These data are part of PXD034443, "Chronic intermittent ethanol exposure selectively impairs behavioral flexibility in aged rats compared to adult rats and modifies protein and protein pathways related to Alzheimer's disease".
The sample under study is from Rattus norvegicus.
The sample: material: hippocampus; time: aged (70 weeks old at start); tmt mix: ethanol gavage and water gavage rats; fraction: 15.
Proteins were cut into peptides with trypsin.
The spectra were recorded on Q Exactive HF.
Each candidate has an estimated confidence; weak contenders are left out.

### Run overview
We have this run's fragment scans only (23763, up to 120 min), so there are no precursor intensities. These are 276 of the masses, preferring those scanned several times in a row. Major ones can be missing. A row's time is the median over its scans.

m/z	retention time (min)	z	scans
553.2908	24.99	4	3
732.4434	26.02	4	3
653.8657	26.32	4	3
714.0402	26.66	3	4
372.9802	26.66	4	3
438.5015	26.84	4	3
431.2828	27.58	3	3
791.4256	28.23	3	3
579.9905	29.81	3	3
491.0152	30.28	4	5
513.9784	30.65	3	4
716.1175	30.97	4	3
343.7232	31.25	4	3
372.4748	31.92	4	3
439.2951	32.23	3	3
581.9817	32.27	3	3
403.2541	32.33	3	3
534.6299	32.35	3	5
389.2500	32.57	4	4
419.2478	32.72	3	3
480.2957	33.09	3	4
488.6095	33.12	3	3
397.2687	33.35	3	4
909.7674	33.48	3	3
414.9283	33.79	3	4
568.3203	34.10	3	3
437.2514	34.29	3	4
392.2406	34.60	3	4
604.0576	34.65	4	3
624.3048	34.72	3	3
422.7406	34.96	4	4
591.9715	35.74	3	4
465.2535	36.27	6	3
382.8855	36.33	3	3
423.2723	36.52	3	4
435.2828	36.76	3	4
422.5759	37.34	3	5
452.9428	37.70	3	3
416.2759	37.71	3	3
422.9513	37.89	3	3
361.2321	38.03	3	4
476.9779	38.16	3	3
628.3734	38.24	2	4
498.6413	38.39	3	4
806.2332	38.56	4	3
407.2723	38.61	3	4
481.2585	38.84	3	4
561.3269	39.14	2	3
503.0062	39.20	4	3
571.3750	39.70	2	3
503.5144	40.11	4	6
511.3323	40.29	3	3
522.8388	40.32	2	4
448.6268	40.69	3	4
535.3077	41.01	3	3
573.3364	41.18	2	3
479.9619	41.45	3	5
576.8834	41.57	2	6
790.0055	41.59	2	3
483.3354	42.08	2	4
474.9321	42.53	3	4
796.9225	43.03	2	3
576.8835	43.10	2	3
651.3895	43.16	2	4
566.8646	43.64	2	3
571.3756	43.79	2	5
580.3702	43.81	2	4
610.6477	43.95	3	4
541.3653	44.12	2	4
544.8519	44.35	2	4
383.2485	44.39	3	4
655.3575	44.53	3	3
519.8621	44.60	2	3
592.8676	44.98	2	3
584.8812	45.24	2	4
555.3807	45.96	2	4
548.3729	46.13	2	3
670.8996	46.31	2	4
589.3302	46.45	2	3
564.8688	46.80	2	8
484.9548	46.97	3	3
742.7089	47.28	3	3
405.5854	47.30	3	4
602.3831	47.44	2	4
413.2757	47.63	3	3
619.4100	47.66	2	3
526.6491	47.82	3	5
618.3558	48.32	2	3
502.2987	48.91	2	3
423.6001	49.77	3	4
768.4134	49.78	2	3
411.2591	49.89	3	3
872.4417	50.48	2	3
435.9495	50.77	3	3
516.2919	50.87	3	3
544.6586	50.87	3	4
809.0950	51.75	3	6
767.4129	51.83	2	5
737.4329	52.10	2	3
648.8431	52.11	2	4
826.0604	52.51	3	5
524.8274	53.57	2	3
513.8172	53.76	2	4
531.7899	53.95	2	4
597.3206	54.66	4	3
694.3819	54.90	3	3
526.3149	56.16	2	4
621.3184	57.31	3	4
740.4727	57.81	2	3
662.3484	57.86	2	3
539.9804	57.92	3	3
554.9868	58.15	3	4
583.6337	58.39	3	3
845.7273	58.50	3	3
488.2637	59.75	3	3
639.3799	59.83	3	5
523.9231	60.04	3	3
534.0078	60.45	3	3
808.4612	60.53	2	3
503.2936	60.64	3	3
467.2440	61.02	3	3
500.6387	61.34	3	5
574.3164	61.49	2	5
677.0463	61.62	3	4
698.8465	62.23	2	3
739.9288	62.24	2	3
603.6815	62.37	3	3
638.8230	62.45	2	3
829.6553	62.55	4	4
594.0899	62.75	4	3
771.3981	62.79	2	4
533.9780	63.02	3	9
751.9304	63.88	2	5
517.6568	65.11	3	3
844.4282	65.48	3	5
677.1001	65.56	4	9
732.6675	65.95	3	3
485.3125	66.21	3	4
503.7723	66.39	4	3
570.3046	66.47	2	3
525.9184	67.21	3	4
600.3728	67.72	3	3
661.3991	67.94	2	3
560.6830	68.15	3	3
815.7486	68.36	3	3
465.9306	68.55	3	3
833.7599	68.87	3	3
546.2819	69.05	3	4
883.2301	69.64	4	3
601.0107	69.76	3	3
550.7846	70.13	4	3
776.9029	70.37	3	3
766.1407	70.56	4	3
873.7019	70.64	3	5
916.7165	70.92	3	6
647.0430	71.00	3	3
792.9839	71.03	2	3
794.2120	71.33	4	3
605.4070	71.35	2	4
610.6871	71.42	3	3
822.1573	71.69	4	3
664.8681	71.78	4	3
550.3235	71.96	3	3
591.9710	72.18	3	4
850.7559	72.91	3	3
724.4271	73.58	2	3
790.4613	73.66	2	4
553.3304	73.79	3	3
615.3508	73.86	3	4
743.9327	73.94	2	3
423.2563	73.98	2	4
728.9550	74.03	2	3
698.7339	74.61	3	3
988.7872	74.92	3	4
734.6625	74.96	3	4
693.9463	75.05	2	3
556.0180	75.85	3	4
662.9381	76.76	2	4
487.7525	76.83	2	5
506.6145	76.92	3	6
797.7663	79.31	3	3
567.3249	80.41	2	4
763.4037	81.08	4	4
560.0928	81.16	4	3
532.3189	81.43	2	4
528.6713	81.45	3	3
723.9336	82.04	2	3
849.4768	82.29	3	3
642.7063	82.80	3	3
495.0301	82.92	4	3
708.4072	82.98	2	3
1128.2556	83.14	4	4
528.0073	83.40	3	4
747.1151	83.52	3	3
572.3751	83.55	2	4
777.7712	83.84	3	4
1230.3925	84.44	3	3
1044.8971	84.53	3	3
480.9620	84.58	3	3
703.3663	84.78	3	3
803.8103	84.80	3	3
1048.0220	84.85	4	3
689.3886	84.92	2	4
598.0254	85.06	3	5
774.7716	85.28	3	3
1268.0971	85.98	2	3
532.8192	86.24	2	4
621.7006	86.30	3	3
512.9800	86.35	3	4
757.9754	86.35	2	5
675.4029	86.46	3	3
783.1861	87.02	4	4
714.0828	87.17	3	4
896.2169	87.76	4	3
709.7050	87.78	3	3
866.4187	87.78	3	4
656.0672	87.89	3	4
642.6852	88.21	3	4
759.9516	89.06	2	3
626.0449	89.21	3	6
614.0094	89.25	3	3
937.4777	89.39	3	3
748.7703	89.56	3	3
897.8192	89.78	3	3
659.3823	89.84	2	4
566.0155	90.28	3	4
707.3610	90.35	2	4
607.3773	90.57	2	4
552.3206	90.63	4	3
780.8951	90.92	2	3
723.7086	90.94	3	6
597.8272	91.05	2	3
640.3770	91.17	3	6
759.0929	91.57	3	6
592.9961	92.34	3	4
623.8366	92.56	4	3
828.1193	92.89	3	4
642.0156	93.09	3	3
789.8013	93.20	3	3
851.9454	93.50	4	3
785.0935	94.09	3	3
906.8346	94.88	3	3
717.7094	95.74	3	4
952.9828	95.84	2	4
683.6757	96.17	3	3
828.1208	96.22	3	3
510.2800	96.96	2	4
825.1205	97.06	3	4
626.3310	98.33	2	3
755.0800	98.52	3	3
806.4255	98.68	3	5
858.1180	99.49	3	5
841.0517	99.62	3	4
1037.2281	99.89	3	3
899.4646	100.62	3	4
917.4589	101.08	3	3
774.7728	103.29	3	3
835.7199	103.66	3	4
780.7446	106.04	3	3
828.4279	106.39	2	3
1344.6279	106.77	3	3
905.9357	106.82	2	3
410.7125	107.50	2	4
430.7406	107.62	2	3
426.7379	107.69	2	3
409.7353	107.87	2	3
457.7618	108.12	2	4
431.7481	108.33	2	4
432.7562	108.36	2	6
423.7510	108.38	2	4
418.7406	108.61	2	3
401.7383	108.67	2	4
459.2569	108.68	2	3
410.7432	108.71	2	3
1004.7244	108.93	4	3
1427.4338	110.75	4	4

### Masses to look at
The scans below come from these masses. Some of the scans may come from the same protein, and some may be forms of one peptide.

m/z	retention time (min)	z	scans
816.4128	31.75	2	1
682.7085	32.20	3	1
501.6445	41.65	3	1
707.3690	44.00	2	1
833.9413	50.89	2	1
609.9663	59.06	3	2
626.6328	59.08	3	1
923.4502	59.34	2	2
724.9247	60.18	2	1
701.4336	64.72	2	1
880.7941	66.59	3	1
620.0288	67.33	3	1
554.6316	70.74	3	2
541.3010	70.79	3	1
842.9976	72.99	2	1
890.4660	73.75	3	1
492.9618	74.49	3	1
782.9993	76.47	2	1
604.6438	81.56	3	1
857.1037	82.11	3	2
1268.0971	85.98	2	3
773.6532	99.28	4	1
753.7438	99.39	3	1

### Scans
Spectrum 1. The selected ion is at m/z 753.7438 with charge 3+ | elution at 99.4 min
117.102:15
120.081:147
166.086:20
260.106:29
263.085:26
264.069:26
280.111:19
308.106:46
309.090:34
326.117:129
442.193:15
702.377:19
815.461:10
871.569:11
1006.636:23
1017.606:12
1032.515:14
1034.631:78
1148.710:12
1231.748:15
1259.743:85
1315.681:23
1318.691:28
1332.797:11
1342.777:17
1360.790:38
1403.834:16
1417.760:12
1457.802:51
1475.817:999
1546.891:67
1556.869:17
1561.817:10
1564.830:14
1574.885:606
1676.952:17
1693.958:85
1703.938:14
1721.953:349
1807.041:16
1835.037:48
Sequences that fit:
#1 [TMTpro]-LRPLSYPQTDVFLVC[Carbamidomethyl]F [0.99]
Identified fragments:
120.081  Imm-F
166.086  y1
260.106  internal VC[Carbamidomethyl]
308.106  y2-H2O
326.117  y2
442.193  internal PQTD
871.569  b5
1006.636  a6
1017.606  b6-NH3
1034.631  b6
1231.748  a8
1259.743  b8
1332.797  a9
1342.777  b9-H2O
1360.790  b9
1457.802  b10-H2O
1475.817  b10
1546.891  a11
1556.869  b11-H2O
1574.885  b11
1693.958  a12
1703.938  b12-H2O
1721.953  b12
1807.041  a13
1835.037  b13

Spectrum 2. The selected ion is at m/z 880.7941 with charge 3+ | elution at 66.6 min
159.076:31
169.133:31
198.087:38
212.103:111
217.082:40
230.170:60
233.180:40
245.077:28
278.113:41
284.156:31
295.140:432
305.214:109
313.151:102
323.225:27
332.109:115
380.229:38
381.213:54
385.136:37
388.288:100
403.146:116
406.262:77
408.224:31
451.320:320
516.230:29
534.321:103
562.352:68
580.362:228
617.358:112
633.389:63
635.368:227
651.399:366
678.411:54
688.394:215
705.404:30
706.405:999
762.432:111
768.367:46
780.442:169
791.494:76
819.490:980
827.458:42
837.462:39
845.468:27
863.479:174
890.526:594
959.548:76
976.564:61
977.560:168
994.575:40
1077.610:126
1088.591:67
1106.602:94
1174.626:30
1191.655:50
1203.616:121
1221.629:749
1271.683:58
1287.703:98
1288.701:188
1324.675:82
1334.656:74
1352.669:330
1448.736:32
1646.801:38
Sequences that fit: not identified

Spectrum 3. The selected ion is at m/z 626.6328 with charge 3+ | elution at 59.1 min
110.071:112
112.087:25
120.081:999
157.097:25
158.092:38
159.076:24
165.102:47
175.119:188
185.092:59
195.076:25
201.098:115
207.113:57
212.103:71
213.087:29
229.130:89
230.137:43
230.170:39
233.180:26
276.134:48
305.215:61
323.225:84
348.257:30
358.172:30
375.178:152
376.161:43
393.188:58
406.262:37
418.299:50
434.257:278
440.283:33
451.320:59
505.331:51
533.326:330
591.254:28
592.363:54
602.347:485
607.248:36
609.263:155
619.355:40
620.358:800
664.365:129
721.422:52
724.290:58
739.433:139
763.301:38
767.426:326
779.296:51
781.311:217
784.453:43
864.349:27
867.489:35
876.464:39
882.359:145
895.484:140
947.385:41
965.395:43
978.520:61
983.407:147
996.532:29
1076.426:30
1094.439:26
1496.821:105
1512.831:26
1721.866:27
Sequences that fit:
#1 [TMTpro]-EVSFQTTGDSEW[Dioxidation]R [0.90]
Identified fragments:
112.087  Imm-R-NH3
120.081  Imm-F
158.092  y1-NH3
159.076  internal TG
175.119  y1
276.134  internal FQ
305.215  intact tag
375.178  y2-H2O
376.161  y2-NH3
393.188  y2
406.262  a1
434.257  b1
505.331  a2
533.326  b2
591.254  y4-H2O
592.363  a3
602.347  b3-H2O
609.263  y4
620.358  b3
724.290  y5
739.433  a4
763.301  y6-H2O
767.426  b4
781.311  y6
864.349  y7-H2O
867.489  a5
882.359  y7
895.484  b5
965.395  y8-H2O
978.520  b6-H2O
983.407  y8
996.532  b6
1094.439  y9-NH3

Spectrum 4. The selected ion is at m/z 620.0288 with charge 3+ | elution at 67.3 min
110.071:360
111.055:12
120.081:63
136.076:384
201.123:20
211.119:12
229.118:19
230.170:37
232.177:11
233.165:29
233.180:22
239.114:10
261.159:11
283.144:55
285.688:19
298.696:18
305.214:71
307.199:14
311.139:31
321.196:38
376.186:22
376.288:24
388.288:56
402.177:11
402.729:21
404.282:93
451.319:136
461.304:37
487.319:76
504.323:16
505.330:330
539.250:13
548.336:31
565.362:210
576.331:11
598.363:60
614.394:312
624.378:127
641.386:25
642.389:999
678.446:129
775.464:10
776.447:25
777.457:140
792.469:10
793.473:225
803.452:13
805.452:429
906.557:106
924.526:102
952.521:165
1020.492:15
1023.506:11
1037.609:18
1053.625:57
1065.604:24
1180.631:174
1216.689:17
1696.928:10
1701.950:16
Sequences that fit:
#1 [TMTpro]-VTHYFIDLNK[TMTpro] [0.99]
Identified fragments:
110.071  Imm-H
120.081  Imm-F
136.076  Imm-Y
201.123  internal ID-CO
211.119  internal TH-CO
229.118  internal ID
233.165  internal FI-CO
239.114  internal TH
261.159  internal FI
283.144  internal YF-CO
305.214  intact tag
311.139  internal YF
376.186  internal FID
376.288  a1
402.177  internal THY
404.282  b1
451.319  y1
487.319  b2-H2O
505.330  b2
539.250  internal YFID
548.336  y2-NH3
565.362  y2
614.394  a3
624.378  b3-H2O
642.389  b3
678.446  y3
775.464  y4-H2O
776.447  y4-NH3
777.457  a4
793.473  y4
805.452  b4
906.557  y5
924.526  a5
952.521  b5
1037.609  a6
1053.625  y6
1065.604  b6
1180.631  b7
1216.689  y7

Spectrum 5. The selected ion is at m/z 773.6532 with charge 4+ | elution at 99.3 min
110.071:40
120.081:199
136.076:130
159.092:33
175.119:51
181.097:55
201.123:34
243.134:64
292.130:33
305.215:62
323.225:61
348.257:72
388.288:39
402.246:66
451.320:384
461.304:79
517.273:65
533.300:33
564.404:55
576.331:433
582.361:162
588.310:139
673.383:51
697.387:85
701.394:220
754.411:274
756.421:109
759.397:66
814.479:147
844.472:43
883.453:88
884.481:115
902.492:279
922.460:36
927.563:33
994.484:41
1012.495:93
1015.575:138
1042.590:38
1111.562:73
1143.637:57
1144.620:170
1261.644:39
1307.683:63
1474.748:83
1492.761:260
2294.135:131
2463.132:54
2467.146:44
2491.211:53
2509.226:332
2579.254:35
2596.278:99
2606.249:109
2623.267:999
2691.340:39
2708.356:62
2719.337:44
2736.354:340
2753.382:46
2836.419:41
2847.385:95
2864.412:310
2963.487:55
Sequences that fit:
#1 [TMTpro]-GVDPTQIEYQGMIEIVEEGDMK[TMTpro] at M+2 [0.90]
Identified fragments:
136.076  Imm-Y
243.134  internal IE
292.130  internal YQ
305.215  intact tag
451.320  y1
461.304  b2
576.331  b3
582.361  y2
673.383  b4
697.387  y3
754.411  y4
756.421  b5-H2O
883.453  y5
884.481  b6-H2O
902.492  b6
994.484  y6-H2O
1012.495  y6
1015.575  b7
1111.562  y7
1144.620  b8
1307.683  b9
1474.748  b11-H2O
1492.761  b11

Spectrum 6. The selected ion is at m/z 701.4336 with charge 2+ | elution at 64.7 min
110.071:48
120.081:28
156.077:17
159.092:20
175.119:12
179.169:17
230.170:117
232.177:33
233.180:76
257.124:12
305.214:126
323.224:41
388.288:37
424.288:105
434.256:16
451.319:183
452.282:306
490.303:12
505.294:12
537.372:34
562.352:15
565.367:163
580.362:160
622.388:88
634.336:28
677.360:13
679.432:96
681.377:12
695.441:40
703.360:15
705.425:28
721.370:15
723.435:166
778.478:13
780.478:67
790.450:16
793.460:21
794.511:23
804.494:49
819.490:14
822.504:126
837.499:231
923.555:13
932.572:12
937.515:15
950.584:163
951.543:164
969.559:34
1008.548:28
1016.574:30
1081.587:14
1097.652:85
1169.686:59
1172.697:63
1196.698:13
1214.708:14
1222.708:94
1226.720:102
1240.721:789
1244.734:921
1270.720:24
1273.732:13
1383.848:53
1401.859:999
Sequences that fit:
#1 [TMTpro]-FLGTVEK[TMTpro] [0.99]
Identified fragments:
120.081  Imm-F
305.214  intact tag
424.288  a1
451.319  y1
452.282  b1
537.372  a2
562.352  y2-H2O
565.367  b2
580.362  y2
622.388  b3
679.432  y3
695.441  a4
705.425  b4-H2O
723.435  b4
780.478  y4
794.511  a5
804.494  b5-H2O
819.490  y5-H2O
822.504  b5
837.499  y5
923.555  a6
932.572  y6-H2O
950.584  y6
951.543  b6
1401.859  p

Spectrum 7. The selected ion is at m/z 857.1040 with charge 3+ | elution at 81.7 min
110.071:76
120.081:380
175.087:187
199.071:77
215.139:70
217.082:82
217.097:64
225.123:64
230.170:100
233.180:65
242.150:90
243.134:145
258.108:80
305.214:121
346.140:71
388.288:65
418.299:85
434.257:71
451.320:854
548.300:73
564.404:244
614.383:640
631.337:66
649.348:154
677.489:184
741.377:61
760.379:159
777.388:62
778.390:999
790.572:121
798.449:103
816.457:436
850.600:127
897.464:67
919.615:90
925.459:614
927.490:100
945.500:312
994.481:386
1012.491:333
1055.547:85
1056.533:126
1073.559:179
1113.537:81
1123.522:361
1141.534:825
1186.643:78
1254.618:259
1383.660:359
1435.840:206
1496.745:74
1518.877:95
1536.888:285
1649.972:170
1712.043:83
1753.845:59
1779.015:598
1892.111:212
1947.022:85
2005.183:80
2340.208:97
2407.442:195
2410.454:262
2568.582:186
Sequences that fit:
#1 [TMTpro]-ENTEFSELELQEW[Oxidation]YK[TMTpro] [0.90]
Identified fragments:
120.081  Imm-F
199.071  internal SE-H2O
215.139  internal EL-CO
217.082  internal SE
225.123  internal EL-H2O
242.150  internal LQ
243.134  internal EL
258.108  internal QE
305.214  intact tag
434.257  b1
451.320  y1
548.300  b2
614.383  y2
631.337  b3-H2O
649.348  b3
760.379  b4-H2O
778.390  b4
798.449  y3-H2O
816.457  y3
897.464  a5
925.459  b5
927.490  y4-H2O
945.500  y4
994.481  b6-H2O
1012.491  b6
1055.547  y5-H2O
1056.533  y5-NH3
1073.559  y5
1113.537  a7
1123.522  b7-H2O
1141.534  b7
1186.643  y6
1254.618  b8
1383.660  b9
1496.745  b10
1753.845  b12

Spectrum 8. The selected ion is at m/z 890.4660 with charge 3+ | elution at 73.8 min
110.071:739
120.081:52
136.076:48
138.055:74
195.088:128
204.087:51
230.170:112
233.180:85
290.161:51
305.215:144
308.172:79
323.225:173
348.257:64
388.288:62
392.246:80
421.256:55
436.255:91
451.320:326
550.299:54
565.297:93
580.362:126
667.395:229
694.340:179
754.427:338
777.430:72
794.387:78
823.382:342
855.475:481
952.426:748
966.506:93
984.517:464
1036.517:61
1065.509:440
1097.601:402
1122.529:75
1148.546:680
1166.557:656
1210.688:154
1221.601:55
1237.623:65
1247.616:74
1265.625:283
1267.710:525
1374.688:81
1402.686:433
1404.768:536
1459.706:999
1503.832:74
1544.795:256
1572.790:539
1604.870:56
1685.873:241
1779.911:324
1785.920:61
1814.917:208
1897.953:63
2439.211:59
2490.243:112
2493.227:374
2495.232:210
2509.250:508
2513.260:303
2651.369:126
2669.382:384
Sequences that fit:
#1 [TMTpro]-MEEEELTVHGLLETSSEK[TMTpro] [0.99]
Identified fragments:
110.071  Imm-H
195.088  internal HG
305.215  intact tag
308.172  internal HGL
421.256  internal HGLL
436.255  b1
451.320  y1
565.297  b2
580.362  y2
667.395  y3
694.340  b3
754.427  y4
823.382  b4
855.475  y5
952.426  b5
966.506  y6-H2O
984.517  y6
1036.517  b16-H2O++
1065.509  b6
1097.601  y7
1148.546  b7-H2O
1166.557  b7
1210.688  y8
1237.623  a8
1247.616  b8-H2O
1265.625  b8
1267.710  y9
1374.688  a9
1402.686  b9
1404.768  y10
1459.706  b10
1503.832  y11
1544.795  a11
1572.790  b11
1604.870  y12
1685.873  b12
1814.917  b13
1897.953  b14-H2O
2669.382  p

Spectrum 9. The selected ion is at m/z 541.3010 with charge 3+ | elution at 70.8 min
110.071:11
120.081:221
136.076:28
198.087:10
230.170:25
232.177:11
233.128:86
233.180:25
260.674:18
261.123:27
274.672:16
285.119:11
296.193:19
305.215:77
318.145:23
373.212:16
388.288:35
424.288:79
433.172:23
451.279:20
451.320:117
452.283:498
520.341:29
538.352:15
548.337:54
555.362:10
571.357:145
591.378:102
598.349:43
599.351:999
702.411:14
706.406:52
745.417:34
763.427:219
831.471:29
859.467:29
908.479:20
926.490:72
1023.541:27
Sequences that fit:
#1 [TMTpro]-FFPYGDAS[Dehydrated]K[TMTpro] [0.85]
Identified fragments:
120.081  Imm-F
136.076  Imm-Y
233.128  internal PY-CO
260.674  y2++
261.123  internal PY
296.193  y3++
305.215  intact tag
318.145  internal PYG
373.212  y5-H2O++
424.288  a1
433.172  internal PYGD
451.320  y1
452.283  b1
520.341  y2
571.357  a2
591.378  y3
599.351  b2
706.406  y4
745.417  y5-H2O
763.427  y5
831.471  a4
859.467  b4
908.479  y6-H2O
926.490  y6
1023.541  y7

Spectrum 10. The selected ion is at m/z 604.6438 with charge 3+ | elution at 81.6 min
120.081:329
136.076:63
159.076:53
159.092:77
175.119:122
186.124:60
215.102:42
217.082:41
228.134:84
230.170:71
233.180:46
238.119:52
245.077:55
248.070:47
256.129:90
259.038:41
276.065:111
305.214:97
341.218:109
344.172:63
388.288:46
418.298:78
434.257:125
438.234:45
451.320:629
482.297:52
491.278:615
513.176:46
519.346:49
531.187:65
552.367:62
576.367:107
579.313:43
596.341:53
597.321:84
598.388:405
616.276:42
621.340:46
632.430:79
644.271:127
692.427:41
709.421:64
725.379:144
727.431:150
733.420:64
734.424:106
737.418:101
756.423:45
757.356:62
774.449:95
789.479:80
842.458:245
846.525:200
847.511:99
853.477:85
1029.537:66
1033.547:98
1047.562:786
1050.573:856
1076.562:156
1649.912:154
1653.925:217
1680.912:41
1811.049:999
Sequences that fit:
#1 DC[Carbamidomethyl]PTGILNVDEFK[TMTpro] [0.99]
Identified fragments:
120.081  Imm-F
238.119  internal PTG-H2O
248.070  a2
256.129  internal PTG
276.065  b2
305.214  intact tag
341.218  internal ILN
451.320  y1
482.297  internal PTGIL
513.176  b5-H2O
531.187  b5
596.341  internal PTGILN
598.388  y2
616.276  a6
644.271  b6
709.421  y3-H2O
727.431  y3
757.356  b7
842.458  y4

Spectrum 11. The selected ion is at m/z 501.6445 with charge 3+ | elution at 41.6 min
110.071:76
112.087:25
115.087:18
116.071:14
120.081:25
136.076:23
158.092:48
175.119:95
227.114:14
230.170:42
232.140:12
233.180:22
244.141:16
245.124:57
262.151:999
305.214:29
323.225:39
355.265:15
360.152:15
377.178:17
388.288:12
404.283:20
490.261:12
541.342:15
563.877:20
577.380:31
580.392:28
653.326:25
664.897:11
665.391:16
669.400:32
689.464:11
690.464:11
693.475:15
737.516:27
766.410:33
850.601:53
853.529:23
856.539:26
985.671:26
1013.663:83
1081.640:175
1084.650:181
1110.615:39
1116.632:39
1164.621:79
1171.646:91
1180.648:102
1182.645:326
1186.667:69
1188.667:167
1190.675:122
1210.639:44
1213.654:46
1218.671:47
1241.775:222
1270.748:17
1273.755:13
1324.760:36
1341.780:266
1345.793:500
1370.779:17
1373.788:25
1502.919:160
Sequences that fit:
#1 [TMTpro]-K[TMTpro]LYIDSR [0.99]
Identified fragments:
112.087  Imm-R-NH3
136.076  Imm-Y
158.092  y1-NH3
175.119  y1
244.141  y2-H2O
245.124  y2-NH3
262.151  y2
305.214  intact tag
360.152  y3-NH3
377.178  y3
490.261  y4
563.877  b4++
653.326  y5
737.516  b1
766.410  y6
850.601  b2
985.671  a3
1013.663  b3
1241.775  b5
1502.919  p

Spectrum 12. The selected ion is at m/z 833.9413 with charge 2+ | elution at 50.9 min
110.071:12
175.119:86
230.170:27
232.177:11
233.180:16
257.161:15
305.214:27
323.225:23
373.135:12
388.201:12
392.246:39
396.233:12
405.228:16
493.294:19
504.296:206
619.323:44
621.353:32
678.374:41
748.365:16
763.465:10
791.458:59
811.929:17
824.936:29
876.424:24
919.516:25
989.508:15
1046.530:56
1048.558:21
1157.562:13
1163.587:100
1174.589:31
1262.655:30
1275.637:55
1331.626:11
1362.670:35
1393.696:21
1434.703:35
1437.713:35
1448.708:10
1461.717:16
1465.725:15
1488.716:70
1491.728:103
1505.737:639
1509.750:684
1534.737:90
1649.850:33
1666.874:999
Sequences that fit:
#1 [TMTpro]-STQGLQEDVMVR [0.99]
Identified fragments:
175.119  y1
257.161  y2-NH3
305.214  intact tag
373.135  internal QED
388.201  y3-NH3
392.246  b1
405.228  y3
493.294  b2
504.296  y4
619.323  y5
621.353  b3
678.374  b4
748.365  y6
763.465  a5
791.458  b5
824.936  p-H2O++
876.424  y7
919.516  b6
989.508  y8
1046.530  y9
1048.558  b7
1157.562  y10-NH3
1163.587  b8
1174.589  y10
1262.655  b9
1275.637  y11
1393.696  b10
1666.874  p

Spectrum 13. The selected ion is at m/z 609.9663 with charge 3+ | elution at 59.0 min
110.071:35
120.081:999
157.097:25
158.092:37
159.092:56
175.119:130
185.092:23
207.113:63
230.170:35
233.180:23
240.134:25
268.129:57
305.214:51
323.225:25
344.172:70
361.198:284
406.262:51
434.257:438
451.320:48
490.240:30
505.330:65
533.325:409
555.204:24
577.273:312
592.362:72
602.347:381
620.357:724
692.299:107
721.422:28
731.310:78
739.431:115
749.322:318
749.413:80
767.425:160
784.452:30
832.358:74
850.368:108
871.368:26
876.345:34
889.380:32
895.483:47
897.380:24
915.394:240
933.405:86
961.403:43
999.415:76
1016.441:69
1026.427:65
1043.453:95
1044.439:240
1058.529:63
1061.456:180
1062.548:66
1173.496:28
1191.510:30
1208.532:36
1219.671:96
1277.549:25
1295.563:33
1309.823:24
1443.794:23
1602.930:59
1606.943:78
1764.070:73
Against scan 3, this peptide measures about 50.00 Da lighter. Shared peaks include scan 3's b1, b2, b3, b4, b5 and y1. Shifted by that mass: scan 3's y8 to 933.405.
Sequences that fit:
#1 [TMTpro]-EVSFQT[Dehydrated]TGDSEWR [0.80]
#2 [TMTpro]-EVSFQTT[Dehydrated]GDSEWR [0.10]
Positional isomers that this scan does not fully resolve.
Identified fragments for the leading candidate:
120.081  Imm-F
157.097  internal T[Dehydrated]T-CO
158.092  y1-NH3
159.092  Imm-W
175.119  y1
185.092  internal T[Dehydrated]T
305.214  intact tag
344.172  y2-NH3
361.198  y2
406.262  a1
434.257  b1
490.240  y3
505.330  a2
533.325  b2
577.273  y4
592.362  a3
602.347  b3-H2O
620.357  b3
692.299  y5
731.310  y6-H2O
739.431  a4
749.322  y6
749.413  b4-H2O
767.425  b4
832.358  y7-H2O
850.368  y7
895.483  b5
915.394  y8-H2O
933.405  y8
1043.453  y9-H2O
1044.439  y9-NH3
1061.456  y9
1062.548  b7-NH3
1191.510  y10-NH3
1208.532  y10
1277.549  y11-H2O
1295.563  y11

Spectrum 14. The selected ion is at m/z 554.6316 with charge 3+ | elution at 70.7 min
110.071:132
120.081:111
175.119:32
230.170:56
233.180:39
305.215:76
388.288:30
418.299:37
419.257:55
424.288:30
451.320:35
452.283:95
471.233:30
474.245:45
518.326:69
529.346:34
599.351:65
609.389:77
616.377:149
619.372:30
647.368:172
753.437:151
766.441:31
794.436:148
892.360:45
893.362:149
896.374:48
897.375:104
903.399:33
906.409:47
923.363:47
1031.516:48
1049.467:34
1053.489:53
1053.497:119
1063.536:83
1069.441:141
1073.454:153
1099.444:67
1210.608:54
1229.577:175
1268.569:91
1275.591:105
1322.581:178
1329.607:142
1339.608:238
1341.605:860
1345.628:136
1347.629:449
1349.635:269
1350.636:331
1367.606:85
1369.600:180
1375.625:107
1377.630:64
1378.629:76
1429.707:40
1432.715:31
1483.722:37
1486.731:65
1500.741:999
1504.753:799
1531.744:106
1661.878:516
Sequences that fit:
#1 [TMTpro]-FFPYGDASK[TMTpro] + a sodium ion in place of a proton (+21.982 Da) (site open) [0.30]
Identified fragments:
120.081  Imm-F
305.215  intact tag
424.288  a1
451.320  y1
452.283  b1
599.351  b2
609.389  y3
1053.497  b6
1063.536  y7
1210.608  y8
1661.878  p

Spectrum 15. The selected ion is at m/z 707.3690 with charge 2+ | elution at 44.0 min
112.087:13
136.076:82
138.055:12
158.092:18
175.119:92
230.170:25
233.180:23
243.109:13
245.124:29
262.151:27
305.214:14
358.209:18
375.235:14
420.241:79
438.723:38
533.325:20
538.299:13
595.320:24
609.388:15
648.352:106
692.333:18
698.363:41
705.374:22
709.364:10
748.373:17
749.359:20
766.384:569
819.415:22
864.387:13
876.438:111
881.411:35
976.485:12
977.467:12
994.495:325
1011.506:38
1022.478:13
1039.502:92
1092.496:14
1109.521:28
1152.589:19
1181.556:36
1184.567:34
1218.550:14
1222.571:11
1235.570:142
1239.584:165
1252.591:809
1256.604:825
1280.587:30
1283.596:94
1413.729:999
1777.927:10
Sequences that fit:
#1 [TMTpro]-DLDGNGYISR [0.99]
Identified fragments:
112.087  Imm-R-NH3
136.076  Imm-Y
158.092  y1-NH3
175.119  y1
245.124  y2-NH3
262.151  y2
305.214  intact tag
358.209  y3-NH3
375.235  y3
420.241  b1
533.325  b2
538.299  y4
595.320  y5
648.352  b3
692.333  y6-NH3
698.363  p-H2O++
705.374  b4
709.364  y6
748.373  y7-H2O
749.359  y7-NH3
766.384  y7
819.415  b5
864.387  y8-NH3
876.438  b6
881.411  y8
976.485  y9-H2O
977.467  y9-NH3
994.495  y9
1011.506  a7
1022.478  b7-NH3
1039.502  b7
1152.589  b8
1413.729  p

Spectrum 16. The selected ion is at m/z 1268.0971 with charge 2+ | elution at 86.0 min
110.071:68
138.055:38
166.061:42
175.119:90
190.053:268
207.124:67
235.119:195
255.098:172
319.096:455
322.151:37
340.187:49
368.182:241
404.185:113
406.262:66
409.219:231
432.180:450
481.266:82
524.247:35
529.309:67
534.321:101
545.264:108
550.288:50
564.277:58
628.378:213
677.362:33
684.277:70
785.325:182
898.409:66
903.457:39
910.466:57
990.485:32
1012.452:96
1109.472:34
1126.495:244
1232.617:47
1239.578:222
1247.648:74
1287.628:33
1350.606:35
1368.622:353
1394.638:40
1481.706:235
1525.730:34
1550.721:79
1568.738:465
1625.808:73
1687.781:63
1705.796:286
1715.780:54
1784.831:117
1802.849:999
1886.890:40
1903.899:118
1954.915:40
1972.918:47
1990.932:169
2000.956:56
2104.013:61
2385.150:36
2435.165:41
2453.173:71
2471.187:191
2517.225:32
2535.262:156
Sequences that fit:
#1 [Acetyl]-M[Oxidation]ELLSTPHSIEINNITC[Carbamidomethyl]DSFR [0.99]
Identified fragments:
110.071  Imm-H
175.119  y1
190.053  b1
207.124  internal PH-CO
235.119  internal PH
255.098  b2-CH4SO
319.096  b2
322.151  internal PHS
368.182  b3-CH4SO
404.185  a3
409.219  y3
432.180  b3
481.266  b4-CH4SO
524.247  y4
545.264  b4
564.277  internal PHSIE
677.362  internal PHSIEI
684.277  y5
785.325  y6
898.409  y7
903.457  b8-CH4SO
990.485  b9-CH4SO
1012.452  y8
1109.472  y9-NH3
1126.495  y9
1232.617  b11-CH4SO
1239.578  y10
1350.606  y11-H2O
1368.622  y11
1481.706  y12
1550.721  y13-H2O
1568.738  y13
1687.781  y14-H2O
1705.796  y14
1784.831  y15-H2O
1802.849  y15
1903.899  y16
1972.918  y17-H2O
1990.932  y17
2104.013  y18

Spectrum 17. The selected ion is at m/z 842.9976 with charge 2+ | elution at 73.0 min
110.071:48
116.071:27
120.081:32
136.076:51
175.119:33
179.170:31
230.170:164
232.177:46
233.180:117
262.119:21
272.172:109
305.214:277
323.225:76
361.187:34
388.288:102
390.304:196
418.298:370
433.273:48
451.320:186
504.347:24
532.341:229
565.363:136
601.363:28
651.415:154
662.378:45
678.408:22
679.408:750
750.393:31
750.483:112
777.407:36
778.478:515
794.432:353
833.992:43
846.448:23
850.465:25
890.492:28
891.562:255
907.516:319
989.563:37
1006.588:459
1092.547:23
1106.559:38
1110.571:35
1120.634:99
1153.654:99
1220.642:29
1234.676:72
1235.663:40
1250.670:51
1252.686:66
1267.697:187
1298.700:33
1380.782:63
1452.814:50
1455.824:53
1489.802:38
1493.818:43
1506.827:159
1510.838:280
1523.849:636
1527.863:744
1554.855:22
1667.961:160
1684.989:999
Sequences that fit:
#1 [TMTpro]-INFVIDNNK[TMTpro] [0.99]
Identified fragments:
120.081  Imm-F
262.119  internal NF
305.214  intact tag
361.187  internal NFV
390.304  a1
418.298  b1
451.320  y1
504.347  a2
532.341  b2
565.363  y2
651.415  a3
662.378  b3-NH3
679.408  b3
750.483  a4
777.407  y4-NH3
778.478  b4
794.432  y4
833.992  p-H2O++
890.492  y5-NH3
891.562  b5
907.516  y5
989.563  b6-NH3
1006.588  b6
1120.634  b7
1153.654  y7
1234.676  b8
1250.670  y8-NH3
1267.697  y8
1684.989  p

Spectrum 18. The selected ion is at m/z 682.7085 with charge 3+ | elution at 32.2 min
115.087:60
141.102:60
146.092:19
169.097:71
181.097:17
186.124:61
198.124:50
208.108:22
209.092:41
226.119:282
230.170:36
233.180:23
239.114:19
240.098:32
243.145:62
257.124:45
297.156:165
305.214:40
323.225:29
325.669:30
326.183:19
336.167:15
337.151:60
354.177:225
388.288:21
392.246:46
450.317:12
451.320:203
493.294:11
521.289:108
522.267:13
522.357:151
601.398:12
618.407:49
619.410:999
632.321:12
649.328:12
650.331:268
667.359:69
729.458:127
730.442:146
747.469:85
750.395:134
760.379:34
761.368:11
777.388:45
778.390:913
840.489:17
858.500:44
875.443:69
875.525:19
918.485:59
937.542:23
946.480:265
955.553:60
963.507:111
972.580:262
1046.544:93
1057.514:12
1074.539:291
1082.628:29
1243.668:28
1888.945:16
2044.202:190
Sequences that fit:
#1 [TMTpro]-SEEQPAQPQQPAK[TMTpro] [0.99]
Identified fragments:
141.102  internal PA-CO
169.097  internal PA
198.124  internal QP-CO
226.119  internal QP
257.124  internal QQ
297.156  internal QPA
305.214  intact tag
354.177  internal QPQ
392.246  b1
451.320  y1
493.294  a2
521.289  b2
522.267  internal PAQPQ
522.357  y2
601.398  y3-H2O
619.410  y3
632.321  b3-H2O
650.331  b3
729.458  y4-H2O
730.442  y4-NH3
747.469  y4
750.395  a4
760.379  b4-H2O
761.368  b4-NH3
778.390  b4
858.500  y5-NH3
875.443  b5
875.525  y5
918.485  a6
946.480  b6
955.553  y6-NH3
972.580  y6
1046.544  a7
1057.514  b7-NH3
1074.539  b7

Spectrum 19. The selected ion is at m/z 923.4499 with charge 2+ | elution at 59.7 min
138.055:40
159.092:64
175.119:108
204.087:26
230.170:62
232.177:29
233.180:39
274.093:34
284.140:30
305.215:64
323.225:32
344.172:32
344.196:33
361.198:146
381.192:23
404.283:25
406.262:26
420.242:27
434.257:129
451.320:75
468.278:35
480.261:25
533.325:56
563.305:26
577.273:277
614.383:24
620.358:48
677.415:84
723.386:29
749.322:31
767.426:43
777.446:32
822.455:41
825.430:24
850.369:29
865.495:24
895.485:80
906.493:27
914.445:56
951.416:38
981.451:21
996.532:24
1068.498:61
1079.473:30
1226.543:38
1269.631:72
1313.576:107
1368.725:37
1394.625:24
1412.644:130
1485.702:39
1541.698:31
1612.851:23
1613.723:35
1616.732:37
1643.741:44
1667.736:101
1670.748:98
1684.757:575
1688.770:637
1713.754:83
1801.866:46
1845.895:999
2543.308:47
Relative to scan 3, the neutral mass is about 31.99 Da lighter. The peaks in common include scan 3's b1, b2, b3, b4, b5, b6 and y1. Shifted by that mass: that scan's y2 to 361.198, y4 to 577.273, y6 to 749.322, y7 to 850.369, y8 to 951.416.
Sequences that fit:
#1 [TMTpro]-EVSFQTTGDSEWR [0.99]
Identified fragments:
159.092  Imm-W
175.119  y1
305.215  intact tag
344.172  y2-NH3
361.198  y2
406.262  a1
434.257  b1
533.325  b2
577.273  y4
620.358  b3
749.322  y6
767.426  b4
850.369  y7
895.485  b5
914.445  p-H2O++
951.416  y8
996.532  b6
1079.473  y9
1226.543  y10
1269.631  b9
1313.576  y11
1394.625  y12-H2O
1412.644  y12
1485.702  b11
1845.895  p

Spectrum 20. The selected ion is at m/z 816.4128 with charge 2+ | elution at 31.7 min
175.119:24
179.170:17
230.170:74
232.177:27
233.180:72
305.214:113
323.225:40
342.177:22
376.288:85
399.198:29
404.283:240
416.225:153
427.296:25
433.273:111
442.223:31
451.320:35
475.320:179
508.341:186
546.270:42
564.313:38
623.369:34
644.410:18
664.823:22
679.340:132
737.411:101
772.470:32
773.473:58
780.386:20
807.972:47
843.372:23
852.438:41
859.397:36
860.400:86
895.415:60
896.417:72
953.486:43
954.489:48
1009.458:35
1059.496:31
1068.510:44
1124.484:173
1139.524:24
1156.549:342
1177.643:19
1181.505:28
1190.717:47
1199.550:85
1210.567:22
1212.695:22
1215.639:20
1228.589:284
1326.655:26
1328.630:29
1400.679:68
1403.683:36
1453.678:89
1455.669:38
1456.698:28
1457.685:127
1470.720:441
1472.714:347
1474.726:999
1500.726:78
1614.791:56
Sequences that fit:
#1 [TMTpro]-QMDTN[Deamidated]NDGK[TMTpro] [0.99]
Identified fragments:
305.214  intact tag
433.273  b1
451.320  y1
508.341  y2
564.313  b2
623.369  y3
679.340  b3
737.411  y4
780.386  b4
852.438  y5
895.415  b5
953.486  y6
954.489  y6 13C
1009.458  b6
1068.510  y7
1124.484  b7
1181.505  b8
1199.550  y8

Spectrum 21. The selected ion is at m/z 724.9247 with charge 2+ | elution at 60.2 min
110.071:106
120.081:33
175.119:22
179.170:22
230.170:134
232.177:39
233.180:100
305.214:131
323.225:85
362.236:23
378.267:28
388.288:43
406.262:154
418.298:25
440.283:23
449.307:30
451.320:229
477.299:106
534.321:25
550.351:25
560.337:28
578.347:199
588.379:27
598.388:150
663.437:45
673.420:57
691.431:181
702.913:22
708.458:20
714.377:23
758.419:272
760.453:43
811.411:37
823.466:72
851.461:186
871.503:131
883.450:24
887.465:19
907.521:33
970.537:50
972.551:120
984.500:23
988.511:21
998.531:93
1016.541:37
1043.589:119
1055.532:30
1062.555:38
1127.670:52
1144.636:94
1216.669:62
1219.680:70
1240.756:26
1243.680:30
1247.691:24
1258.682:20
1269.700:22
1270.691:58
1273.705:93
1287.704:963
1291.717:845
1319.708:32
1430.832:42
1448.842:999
Sequences that fit:
#1 [TMTpro]-TATLC[Carbamidomethyl]FK[TMTpro] [0.99]
Identified fragments:
120.081  Imm-F
305.214  intact tag
378.267  a1
406.262  b1
449.307  a2
451.320  y1
477.299  b2
550.351  a3
560.337  b3-H2O
578.347  b3
598.388  y2
663.437  a4
673.420  b4-H2O
691.431  b4
758.419  y3
823.466  a5
851.461  b5
871.503  y4
970.537  a6
972.551  y5
998.531  b6
1043.589  y6
1448.842  p

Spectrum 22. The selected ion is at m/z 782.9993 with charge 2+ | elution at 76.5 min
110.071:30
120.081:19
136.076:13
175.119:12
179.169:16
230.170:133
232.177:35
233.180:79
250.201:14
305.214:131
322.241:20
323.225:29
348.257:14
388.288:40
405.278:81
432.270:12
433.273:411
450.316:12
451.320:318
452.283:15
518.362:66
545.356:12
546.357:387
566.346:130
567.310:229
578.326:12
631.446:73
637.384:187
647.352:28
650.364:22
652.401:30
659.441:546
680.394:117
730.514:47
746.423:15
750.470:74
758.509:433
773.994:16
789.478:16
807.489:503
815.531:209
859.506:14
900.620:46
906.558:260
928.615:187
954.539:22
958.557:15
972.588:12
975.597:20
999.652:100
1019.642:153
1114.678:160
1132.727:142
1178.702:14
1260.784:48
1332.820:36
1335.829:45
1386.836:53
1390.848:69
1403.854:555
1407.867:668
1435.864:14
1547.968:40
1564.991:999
Sequences that fit:
#1 [TMTpro]-QLLVGLADK[TMTpro] [0.99]
Identified fragments:
305.214  intact tag
405.278  a1
433.273  b1
451.320  y1
518.362  a2
546.357  b2
566.346  y2
631.446  a3
637.384  y3
659.441  b3
730.514  a4
750.470  y4
758.509  b4
773.994  p-H2O++
789.478  y5-H2O
807.489  y5
815.531  b5
900.620  a6
906.558  y6
928.615  b6
999.652  b7
1019.642  y7
1114.678  b8
1132.727  y8
1564.991  p

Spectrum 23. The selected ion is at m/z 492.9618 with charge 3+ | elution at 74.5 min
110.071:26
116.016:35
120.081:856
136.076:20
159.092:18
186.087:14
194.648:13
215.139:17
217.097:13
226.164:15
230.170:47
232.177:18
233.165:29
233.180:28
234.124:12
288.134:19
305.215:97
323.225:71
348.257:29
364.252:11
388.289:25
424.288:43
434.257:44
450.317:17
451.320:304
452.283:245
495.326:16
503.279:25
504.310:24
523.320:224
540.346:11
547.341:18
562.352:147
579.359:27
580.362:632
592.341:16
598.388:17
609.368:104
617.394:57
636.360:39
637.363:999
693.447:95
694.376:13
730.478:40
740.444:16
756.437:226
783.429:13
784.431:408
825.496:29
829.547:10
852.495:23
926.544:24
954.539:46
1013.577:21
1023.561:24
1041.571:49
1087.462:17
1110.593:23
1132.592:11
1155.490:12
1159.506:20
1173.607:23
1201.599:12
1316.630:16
Sequences that fit:
#1 [TMTpro]-FANFIEK[TMTpro] [0.99]
Identified fragments:
120.081  Imm-F
186.087  internal AN
226.164  y1++
305.215  intact tag
424.288  a1
451.320  y1
452.283  b1
495.326  a2
523.320  b2
562.352  y2-H2O
580.362  y2
609.368  a3
637.363  b3
693.447  y3
756.437  a4
784.431  b4

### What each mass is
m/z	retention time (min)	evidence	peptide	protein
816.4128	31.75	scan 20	[TMTpro]-QMDTN[Deamidated]NDGK[TMTpro]	Hpca (or a close relative)
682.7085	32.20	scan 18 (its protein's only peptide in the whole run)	[TMTpro]-SEEQPAQPQQPAK[TMTpro]	Gramd4 (rests on one peptide)
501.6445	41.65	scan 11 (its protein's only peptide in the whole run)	[TMTpro]-K[TMTpro]LYIDSR	Sec22b (rests on one peptide)
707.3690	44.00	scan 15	[TMTpro]-DLDGNGYISR	Hpca (or a close relative)
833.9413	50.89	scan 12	[TMTpro]-STQGLQEDVMVR	Akap5
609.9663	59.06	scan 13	[TMTpro]-EVSFQT[Dehydrated]TGDSEWR (site uncertain)	C1qbp
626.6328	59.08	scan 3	[TMTpro]-EVSFQTTGDSEW[Dioxidation]R	C1qbp
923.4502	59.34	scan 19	[TMTpro]-EVSFQTTGDSEWR	C1qbp
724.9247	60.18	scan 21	[TMTpro]-TATLC[Carbamidomethyl]FK[TMTpro]	Akap5
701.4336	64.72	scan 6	[TMTpro]-FLGTVEK[TMTpro]	Csde1
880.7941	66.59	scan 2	no label	-
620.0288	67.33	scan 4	[TMTpro]-VTHYFIDLNK[TMTpro]	Phyhip
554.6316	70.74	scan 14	[TMTpro]-FFPYGDASK[TMTpro] with a sodium ion in place of a proton (+21.982 Da); the site is not settled (only a guess)	Hpca (or a close relative), if the peptide is right
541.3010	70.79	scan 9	[TMTpro]-FFPYGDAS[Dehydrated]K[TMTpro]	Hpca (or a close relative)
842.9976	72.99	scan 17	[TMTpro]-INFVIDNNK[TMTpro]	Csde1
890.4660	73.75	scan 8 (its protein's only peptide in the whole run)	[TMTpro]-MEEEELTVHGLLETSSEK[TMTpro]	Tacc1 (rests on one peptide)
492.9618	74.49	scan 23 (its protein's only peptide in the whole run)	[TMTpro]-FANFIEK[TMTpro]	Prph (rests on one peptide)
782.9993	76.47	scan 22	[TMTpro]-QLLVGLADK[TMTpro]	Snx30
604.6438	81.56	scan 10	DC[Carbamidomethyl]PTGILNVDEFK[TMTpro]	Hpca
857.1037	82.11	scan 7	[TMTpro]-ENTEFSELELQEW[Oxidation]YK[TMTpro]	Hpca
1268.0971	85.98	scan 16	[Acetyl]-M[Oxidation]ELLSTPHSIEINNITC[Carbamidomethyl]DSFR	Phyhip
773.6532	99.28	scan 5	[TMTpro]-GVDPTQIEYQGMIEIVEEGDMK[TMTpro] at M+2	Csde1
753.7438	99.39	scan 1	[TMTpro]-LRPLSYPQTDVFLVC[Carbamidomethyl]F	Cdc42

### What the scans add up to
- Scans 4 and 16: 2 peptides of Phytanoyl-CoA hydroxylase-interacting protein (Phyhip, Q568Z9). These scans cover residues 1-21 and 34-43 of its 330 residues.
- Scans 5, 6 and 17: 3 peptides of Cold shock domain-containing protein E1 (Csde1, P18395). These scans cover residues 158-166, 428-434 and 607-628 of its 798 residues.
- Scans 7, 9, 10, 15 and 20: 5 peptides of Neuron-specific calcium-binding protein hippocalcin (Hpca, P84076). These scans cover residues 18-32, 37-49, 55-63, 109-118 and 155-163 of its 193 residues. 3 of the peptides could also come from a close relative. Scan 14 may belong here too.
- Scans 12 and 21: 2 peptides of A-kinase anchoring protein 5 (Akap5, A0ABK0M644). These scans cover residues 39-45 and 178-189 of its 721 residues.